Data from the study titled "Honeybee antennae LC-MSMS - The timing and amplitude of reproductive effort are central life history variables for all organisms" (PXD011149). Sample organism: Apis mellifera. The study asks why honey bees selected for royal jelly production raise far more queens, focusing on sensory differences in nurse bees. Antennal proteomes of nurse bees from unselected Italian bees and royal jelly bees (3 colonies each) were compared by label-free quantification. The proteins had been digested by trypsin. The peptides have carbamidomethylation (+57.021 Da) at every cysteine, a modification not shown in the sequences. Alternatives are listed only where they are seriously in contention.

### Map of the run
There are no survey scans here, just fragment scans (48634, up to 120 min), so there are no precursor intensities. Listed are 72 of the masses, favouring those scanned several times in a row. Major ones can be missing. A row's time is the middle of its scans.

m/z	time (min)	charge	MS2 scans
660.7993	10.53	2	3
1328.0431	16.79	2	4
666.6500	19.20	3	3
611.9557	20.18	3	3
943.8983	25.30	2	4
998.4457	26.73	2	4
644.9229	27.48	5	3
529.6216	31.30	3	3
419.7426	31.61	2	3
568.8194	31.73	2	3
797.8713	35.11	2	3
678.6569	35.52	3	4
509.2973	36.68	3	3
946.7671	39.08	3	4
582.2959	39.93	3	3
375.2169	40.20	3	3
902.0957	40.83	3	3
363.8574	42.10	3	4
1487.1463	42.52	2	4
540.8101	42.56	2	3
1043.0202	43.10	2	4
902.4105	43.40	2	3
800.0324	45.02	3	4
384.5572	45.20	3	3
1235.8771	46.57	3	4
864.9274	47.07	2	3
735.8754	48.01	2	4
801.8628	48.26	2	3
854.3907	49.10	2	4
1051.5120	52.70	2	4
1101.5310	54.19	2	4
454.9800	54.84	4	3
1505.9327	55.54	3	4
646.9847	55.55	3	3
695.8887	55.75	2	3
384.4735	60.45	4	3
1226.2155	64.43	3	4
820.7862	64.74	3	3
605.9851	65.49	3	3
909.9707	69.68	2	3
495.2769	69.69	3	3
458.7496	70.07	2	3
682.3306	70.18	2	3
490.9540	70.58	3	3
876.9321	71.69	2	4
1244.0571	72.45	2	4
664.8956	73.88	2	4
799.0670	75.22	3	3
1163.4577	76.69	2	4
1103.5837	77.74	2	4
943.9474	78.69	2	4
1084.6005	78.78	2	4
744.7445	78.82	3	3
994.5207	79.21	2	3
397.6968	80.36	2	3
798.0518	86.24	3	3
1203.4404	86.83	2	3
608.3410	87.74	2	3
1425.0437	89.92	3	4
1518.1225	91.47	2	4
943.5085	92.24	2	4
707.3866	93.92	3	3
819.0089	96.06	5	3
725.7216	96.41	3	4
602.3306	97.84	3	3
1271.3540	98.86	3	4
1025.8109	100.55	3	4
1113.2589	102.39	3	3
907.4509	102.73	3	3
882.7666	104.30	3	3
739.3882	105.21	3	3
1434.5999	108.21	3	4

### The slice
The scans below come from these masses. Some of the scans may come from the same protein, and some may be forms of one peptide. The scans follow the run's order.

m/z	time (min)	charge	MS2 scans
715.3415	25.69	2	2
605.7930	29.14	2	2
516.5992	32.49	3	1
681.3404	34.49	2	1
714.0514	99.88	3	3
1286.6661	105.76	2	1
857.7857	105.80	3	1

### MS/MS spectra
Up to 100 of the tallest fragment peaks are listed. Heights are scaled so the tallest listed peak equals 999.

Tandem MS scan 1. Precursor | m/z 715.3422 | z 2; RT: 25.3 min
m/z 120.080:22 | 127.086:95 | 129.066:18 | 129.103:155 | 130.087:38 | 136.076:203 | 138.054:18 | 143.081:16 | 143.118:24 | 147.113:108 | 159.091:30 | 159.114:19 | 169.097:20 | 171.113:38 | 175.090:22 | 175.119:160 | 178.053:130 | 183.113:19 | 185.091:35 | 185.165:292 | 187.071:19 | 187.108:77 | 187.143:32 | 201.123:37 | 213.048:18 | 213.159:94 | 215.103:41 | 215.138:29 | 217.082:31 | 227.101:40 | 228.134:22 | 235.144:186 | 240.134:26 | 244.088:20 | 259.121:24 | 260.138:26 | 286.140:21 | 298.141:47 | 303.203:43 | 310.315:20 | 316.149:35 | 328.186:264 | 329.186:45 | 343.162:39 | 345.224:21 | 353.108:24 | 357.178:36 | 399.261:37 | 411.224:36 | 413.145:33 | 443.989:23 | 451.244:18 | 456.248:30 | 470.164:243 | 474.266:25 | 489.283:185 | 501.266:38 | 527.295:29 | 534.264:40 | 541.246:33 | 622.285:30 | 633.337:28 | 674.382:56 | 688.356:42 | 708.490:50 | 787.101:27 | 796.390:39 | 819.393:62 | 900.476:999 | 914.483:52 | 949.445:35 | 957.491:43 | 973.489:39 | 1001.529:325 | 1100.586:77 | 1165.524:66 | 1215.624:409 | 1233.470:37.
Sequence: no peptide assigned
Some peaks fit a peptide that may have been co-isolated: LVDVTPEIEKER, charge 2, m/z 714.39; its peaks: 175.119: y1, 213.159: b2, 328.186: b3, 674.382: y5, 900.476: y7, 1001.529: y8, 1215.624: y10

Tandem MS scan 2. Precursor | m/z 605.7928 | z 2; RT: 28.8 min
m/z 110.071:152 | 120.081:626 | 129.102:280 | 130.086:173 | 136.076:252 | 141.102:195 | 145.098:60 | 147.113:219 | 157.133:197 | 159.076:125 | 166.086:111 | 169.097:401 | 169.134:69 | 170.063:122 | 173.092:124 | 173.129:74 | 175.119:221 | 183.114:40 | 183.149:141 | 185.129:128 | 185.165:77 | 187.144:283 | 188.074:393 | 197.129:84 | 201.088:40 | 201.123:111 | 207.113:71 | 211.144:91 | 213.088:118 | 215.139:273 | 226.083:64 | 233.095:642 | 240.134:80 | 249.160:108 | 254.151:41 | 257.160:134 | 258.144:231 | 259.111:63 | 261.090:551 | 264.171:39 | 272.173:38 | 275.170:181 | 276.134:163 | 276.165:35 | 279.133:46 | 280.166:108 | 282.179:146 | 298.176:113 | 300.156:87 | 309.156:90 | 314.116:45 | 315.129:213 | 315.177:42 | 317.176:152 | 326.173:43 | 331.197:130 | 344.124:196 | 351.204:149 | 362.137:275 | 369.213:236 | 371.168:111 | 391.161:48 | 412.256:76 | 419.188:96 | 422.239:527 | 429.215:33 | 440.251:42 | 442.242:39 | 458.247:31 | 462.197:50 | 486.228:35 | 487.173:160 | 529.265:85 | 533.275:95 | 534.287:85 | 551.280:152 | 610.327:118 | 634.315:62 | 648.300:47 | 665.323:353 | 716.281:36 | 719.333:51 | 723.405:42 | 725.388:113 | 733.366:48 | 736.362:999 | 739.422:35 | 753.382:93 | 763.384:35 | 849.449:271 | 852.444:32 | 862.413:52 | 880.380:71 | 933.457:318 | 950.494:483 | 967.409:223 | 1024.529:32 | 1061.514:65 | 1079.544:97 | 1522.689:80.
Sequence: METLANEFQK
Certainty: secure, 99%
Could also be: nothing close
Ions assigned: 120.081: immonium F, 129.102: y1-H2O, 130.086: y1-NH3, 147.113: y1, 157.133: int(LA-CO), 185.129: int(LA), 187.144: int(TL-CO), 197.129: int(TL-H2O), 215.139: int(TL), 233.095: a2, 257.160: y2-H2O, 258.144: y2-NH3, 261.090: b2, 275.170: y2, 276.134: int(FQ), 315.129: int(ANE), 344.124: b3-H2O, 362.137: b3, 391.161: int(NEF), 422.239: y3, 462.197: int(ANEF), 533.275: y4-H2O, 551.280: y4, 648.300: y5-NH3, 665.323: y5, 719.333: y6-NH3, 736.362: y6, 849.449: y7, 933.457: y8-NH3, 950.494: y8, 1061.514: y9-H2O, 1079.544: y9

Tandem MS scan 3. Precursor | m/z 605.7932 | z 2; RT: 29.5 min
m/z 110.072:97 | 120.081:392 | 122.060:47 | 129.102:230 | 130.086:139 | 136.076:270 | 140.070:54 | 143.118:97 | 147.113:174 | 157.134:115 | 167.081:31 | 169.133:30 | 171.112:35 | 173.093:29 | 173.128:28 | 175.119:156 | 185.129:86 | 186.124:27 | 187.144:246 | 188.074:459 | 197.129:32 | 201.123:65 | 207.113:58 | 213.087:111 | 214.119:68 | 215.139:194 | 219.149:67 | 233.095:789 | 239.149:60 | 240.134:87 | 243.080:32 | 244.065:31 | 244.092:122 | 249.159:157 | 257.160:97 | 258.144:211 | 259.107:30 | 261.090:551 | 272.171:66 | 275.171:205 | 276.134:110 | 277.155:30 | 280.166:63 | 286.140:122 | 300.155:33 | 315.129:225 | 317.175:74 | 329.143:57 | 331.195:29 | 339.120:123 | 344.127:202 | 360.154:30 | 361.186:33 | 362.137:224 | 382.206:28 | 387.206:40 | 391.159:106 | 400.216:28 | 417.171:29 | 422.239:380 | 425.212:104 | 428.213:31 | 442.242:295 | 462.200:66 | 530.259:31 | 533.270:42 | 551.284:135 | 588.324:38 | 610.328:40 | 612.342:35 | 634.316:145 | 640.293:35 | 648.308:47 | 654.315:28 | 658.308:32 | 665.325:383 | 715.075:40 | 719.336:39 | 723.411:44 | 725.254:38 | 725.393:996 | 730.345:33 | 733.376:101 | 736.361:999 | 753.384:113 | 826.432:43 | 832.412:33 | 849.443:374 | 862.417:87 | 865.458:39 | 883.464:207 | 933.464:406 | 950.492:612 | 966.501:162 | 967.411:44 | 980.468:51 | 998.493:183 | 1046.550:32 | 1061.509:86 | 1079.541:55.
The same precursor as scan 2. The peaks in common include that scan's y2, y3, y4, y5, y6, y7, y8 and y9.
Sequence: METLANEFQK
Certainty: secure, 99%
Could also be: nothing close
Ions assigned: 120.081: immonium F, 129.102: y1-H2O, 130.086: y1-NH3, 147.113: y1, 157.134: int(LA-CO), 185.129: int(LA), 187.144: int(TL-CO), 197.129: int(TL-H2O), 215.139: int(TL), 233.095: a2, 243.080: b2-H2O, 244.092: int(NE), 257.160: y2-H2O, 258.144: y2-NH3, 261.090: b2, 275.171: y2, 276.134: int(FQ), 315.129: int(ANE), 344.127: b3-H2O, 362.137: b3, 391.159: int(NEF), 400.216: int(TLAN), 422.239: y3, 428.213: int(LANE), 462.200: int(ANEF), 533.270: y4-H2O, 551.284: y4, 665.325: y5, 719.336: y6-NH3, 736.361: y6, 832.412: y7-NH3, 849.443: y7, 933.464: y8-NH3, 950.492: y8, 1079.541: y9

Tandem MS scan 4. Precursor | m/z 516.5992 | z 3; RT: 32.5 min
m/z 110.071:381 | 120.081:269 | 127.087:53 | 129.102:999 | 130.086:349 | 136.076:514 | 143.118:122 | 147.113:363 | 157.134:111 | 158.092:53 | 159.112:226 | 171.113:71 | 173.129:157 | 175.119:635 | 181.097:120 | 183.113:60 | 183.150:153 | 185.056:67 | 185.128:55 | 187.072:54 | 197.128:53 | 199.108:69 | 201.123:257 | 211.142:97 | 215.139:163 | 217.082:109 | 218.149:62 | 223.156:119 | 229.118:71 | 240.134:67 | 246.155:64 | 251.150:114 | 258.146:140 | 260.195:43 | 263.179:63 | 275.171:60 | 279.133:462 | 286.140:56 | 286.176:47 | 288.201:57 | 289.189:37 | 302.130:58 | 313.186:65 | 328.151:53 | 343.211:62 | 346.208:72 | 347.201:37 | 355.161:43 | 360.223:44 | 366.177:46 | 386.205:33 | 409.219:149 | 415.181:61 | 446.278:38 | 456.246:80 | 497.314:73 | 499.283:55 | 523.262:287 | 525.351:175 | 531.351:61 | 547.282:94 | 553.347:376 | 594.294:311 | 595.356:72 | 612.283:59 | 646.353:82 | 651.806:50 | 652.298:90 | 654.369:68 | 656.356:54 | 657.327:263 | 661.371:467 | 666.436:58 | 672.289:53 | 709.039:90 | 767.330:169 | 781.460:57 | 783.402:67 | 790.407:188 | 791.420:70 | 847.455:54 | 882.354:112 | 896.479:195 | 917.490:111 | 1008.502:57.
Sequence: SVRPLLDDENYAR
Certainty: secure, 99%
Could also be: nothing close
Ions assigned: 136.076: immonium Y, 158.092: y1-NH3, 159.112: a2, 175.119: y1, 246.155: y2, 343.211: b3, 409.219: y3, 523.262: y4, 525.351: a5, 553.347: b5, 594.294: y10-H2O++, 652.298: y5, 666.436: b6, 767.330: y6, 781.460: b7, 882.354: y7, 896.479: b8, 1008.502: b9-NH3

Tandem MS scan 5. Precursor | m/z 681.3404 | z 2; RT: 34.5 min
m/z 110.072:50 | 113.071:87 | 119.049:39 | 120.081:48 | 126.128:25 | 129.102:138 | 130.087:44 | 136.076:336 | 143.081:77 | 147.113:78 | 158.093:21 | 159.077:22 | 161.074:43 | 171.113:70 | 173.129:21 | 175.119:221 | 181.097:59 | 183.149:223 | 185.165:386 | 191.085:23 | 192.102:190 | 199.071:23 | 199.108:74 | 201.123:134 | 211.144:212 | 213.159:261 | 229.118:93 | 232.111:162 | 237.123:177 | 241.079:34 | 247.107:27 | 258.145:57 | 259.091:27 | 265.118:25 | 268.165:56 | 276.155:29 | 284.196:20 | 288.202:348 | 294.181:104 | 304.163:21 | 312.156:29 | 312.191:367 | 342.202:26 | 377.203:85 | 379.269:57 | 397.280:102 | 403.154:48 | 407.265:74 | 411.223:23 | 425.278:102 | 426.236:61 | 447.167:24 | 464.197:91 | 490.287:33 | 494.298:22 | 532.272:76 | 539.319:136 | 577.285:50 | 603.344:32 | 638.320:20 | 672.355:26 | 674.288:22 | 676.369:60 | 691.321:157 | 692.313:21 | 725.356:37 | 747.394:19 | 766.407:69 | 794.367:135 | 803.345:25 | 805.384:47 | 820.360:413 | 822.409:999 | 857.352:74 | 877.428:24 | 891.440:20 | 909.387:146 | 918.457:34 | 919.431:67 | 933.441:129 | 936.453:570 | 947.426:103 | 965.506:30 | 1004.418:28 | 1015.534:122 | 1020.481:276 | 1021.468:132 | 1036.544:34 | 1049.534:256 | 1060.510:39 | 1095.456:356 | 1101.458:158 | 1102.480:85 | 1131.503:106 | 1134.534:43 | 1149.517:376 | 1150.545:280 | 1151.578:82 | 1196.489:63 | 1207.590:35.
Sequence: LVESIENLCER
Certainty: secure, 99%
Could also be: nothing close
Ions assigned: 158.093: y1-NH3, 175.119: y1, 185.165: a2, 213.159: b2, 304.163: y2, 342.202: b3, 411.223: b4-H2O, 447.167: y3-NH3, 464.197: y3, 577.285: y4, 674.288: y5-NH3, 691.321: y5, 803.345: y6-NH3, 820.360: y6, 933.441: y7, 1020.481: y8, 1131.503: y9-H2O, 1149.517: y9
Probably co-isolated: VEEEEAWITEK, charge 2, m/z 681.82; its peaks: 147.113: y1, 229.118: b2, 276.155: y2, 377.203: y3, 490.287: y4, 676.369: y5, 1134.534: y9

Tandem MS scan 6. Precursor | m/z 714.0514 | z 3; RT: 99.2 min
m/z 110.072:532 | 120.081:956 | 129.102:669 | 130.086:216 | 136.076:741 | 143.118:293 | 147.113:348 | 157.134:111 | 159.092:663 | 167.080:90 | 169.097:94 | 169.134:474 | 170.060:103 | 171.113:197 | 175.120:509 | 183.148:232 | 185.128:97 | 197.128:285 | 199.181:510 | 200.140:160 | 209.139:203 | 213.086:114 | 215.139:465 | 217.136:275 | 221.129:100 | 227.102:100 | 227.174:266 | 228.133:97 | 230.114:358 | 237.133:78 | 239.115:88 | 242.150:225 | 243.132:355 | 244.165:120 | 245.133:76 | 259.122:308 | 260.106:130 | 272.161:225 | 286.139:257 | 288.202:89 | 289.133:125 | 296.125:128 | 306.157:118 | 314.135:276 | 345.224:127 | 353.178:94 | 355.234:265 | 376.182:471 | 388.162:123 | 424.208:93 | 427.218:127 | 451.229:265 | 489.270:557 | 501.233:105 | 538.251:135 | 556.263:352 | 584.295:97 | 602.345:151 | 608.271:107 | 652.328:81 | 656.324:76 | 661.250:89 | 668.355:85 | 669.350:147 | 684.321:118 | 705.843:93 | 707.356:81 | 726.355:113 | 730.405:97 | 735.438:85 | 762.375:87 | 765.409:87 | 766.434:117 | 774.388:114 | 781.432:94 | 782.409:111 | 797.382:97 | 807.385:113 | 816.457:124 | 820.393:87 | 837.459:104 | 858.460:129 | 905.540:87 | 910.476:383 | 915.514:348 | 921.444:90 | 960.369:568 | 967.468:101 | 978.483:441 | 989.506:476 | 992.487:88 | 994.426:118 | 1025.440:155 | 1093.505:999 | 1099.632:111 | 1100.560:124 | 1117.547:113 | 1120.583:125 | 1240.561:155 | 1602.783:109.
Sequence: ILQPSEIEIQMQQILNDK
Certainty: secure, 99%
Could also be: nothing close
Ions assigned: 129.102: y1-H2O, 130.086: y1-NH3, 147.113: y1, 199.181: a2, 227.174: b2, 245.133: y4++, 355.234: b3, 376.182: y3, 489.270: y4, 602.345: y5, 668.355: b6, 730.405: y6, 781.432: b7, 858.460: y7, 910.476: b8, 989.506: y8, 1100.560: y9-NH3, 1117.547: y9

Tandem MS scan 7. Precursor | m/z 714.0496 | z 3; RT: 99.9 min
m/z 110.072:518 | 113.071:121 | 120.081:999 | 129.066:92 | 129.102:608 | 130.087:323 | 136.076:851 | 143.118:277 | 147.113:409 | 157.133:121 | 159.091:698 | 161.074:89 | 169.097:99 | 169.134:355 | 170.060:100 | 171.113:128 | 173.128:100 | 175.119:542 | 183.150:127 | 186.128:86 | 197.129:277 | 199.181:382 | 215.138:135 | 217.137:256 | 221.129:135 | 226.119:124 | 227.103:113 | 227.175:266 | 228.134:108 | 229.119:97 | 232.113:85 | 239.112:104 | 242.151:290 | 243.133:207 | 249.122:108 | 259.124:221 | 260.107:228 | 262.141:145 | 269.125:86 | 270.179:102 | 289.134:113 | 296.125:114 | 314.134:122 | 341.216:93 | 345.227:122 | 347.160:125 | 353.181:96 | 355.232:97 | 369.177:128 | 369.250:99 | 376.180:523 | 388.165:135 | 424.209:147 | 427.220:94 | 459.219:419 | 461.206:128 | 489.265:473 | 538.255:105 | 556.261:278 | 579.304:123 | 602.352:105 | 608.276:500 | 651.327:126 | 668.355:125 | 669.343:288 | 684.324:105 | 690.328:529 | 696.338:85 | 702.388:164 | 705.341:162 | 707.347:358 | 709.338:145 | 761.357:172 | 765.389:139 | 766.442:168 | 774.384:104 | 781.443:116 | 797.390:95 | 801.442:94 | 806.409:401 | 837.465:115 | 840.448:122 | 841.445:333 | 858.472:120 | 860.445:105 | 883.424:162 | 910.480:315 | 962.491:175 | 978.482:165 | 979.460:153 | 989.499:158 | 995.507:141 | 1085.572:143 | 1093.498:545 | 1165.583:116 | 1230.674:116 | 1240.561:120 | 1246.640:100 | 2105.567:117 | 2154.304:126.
The same precursor as scan 6. Shared peaks include scan 6's b7, b8, y1, y3, y4, y5, y7 and y8.
Sequence: ILQPSEIEIQMQQILNDK
Certainty: secure, 99%
Could also be: nothing close
Ions assigned: 129.102: y1-H2O, 130.087: y1-NH3, 147.113: y1, 199.181: a2, 227.175: b2, 262.141: y2, 296.125: int(PSE-H2O), 314.134: int(PSE), 341.216: int(ILN), 355.232: b3, 376.180: y3, 388.165: int(QMQ), 427.220: int(PSEI), 489.265: y4, 556.261: int(PSEIE), 602.352: y5, 651.327: b6-NH3, 668.355: b6, 669.343: int(PSEIEI), 781.443: b7, 840.448: y7-H2O, 841.445: y7-NH3, 858.472: y7, 910.480: b8, 989.499: y8, 1230.674: y10

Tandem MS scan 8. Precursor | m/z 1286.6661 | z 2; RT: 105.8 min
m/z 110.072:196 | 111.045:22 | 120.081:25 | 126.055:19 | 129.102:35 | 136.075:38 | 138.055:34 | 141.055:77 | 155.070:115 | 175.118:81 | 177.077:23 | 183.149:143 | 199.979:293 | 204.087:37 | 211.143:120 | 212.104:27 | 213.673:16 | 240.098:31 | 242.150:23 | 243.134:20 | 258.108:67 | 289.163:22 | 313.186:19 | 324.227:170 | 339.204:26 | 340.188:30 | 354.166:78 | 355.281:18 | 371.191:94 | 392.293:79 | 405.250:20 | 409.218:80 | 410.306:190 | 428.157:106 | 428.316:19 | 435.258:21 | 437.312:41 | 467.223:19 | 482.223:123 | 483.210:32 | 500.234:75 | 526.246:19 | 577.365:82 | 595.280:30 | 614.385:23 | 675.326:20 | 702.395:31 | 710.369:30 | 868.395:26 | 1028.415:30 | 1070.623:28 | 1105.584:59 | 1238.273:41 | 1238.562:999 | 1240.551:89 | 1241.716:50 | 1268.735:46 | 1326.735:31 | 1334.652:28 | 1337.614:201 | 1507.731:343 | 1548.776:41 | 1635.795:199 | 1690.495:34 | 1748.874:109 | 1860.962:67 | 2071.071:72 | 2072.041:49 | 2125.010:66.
Sequence: QELEPILIQGLVPLCSWQYER with an M+1 precursor
Certainty: secure, 99%
Could also be: nothing close
Ions assigned: 136.075: immonium Y, 175.118: y1, 183.149: int(PI-CO), 211.143: int(PI), 240.098: b2-H2O, 242.150: int(IQ), 243.134: int(EL), 258.108: b2, 324.227: int(PIL), 340.188: int(LEP), 354.166: b3-NH3, 371.191: b3, 437.312: int(PILI), 467.223: y3, 482.223: b4-H2O, 483.210: b4-NH3, 500.234: b4, 595.280: y4, 710.369: b6, 868.395: y6, 1028.415: y7, 1238.562: y9, 1337.614: y10, 1507.731: y12, 1635.795: y13, 1748.874: y14

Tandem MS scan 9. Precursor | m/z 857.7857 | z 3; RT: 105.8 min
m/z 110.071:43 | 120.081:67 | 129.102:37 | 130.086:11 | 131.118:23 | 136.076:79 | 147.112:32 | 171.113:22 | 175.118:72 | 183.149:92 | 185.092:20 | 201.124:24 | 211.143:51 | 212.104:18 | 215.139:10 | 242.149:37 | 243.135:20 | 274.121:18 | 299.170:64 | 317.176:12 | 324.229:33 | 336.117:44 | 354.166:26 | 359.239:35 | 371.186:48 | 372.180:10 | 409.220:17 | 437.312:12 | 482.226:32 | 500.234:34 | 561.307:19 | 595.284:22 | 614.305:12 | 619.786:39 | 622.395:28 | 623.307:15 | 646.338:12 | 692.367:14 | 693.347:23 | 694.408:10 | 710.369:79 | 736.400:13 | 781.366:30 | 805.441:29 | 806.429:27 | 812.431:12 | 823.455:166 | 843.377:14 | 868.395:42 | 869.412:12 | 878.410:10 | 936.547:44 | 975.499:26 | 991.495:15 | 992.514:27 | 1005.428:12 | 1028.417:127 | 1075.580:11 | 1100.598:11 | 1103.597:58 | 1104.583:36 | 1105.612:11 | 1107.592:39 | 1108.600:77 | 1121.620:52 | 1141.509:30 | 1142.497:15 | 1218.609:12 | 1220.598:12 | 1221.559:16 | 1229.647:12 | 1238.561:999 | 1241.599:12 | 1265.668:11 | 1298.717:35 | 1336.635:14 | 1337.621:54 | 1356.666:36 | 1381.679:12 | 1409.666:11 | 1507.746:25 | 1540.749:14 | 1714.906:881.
Sequence: QELEPILIQGLVPLCSWQYER
Certainty: probable, 90%
Could also be: nothing close
Ions assigned: 136.076: immonium Y, 171.113: int(GL), 175.118: y1, 183.149: int(PI-CO), 211.143: int(PI), 215.139: int(EL-CO), 242.149: int(IQ), 243.135: int(EL), 274.121: int(LC), 299.170: int(IQG), 324.229: int(PIL), 354.166: b3-NH3, 371.186: b3, 437.312: int(PILI), 482.226: b4-H2O, 500.234: b4, 595.284: y4, 619.786: y9++, 622.395: int(PILIQG), 692.367: b6-H2O, 693.347: b6-NH3, 710.369: b6, 781.366: y5, 805.441: b7-H2O, 806.429: b7-NH3, 823.455: b7, 868.395: y6, 936.547: b8, 1028.417: y7, 1103.597: b10-H2O, 1104.583: b10-NH3, 1121.620: b10, 1141.509: y8, 1238.561: y9, 1337.621: y10, 1507.746: y12

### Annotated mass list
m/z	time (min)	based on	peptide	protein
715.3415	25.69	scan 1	unknown	-
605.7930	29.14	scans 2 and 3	METLANEFQK	carnitine O-palmitoyltransferase (A0A7M7KYL4)
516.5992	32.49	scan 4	SVRPLLDDENYAR	carnitine O-palmitoyltransferase (A0A7M7KYL4)
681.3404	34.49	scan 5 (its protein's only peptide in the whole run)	LVESIENLCER	Protein canopy homolog 3 (A0A7M7SRN3) (rests on one peptide)
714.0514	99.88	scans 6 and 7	ILQPSEIEIQMQQILNDK	carnitine O-palmitoyltransferase (A0A7M7KYL4)
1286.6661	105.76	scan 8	QELEPILIQGLVPLCSWQYER with an M+1 precursor	carnitine O-palmitoyltransferase (A0A7M7KYL4)
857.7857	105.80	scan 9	QELEPILIQGLVPLCSWQYER	carnitine O-palmitoyltransferase (A0A7M7KYL4)

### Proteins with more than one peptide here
- Scans 2, 3, 4, 6, 7, 8 and 9: 4 peptides of carnitine O-palmitoyltransferase (LOC550695, A0A7M7KYL4). These scans cover residues 189-211, 289-309 and 352-369 of its 798 residues.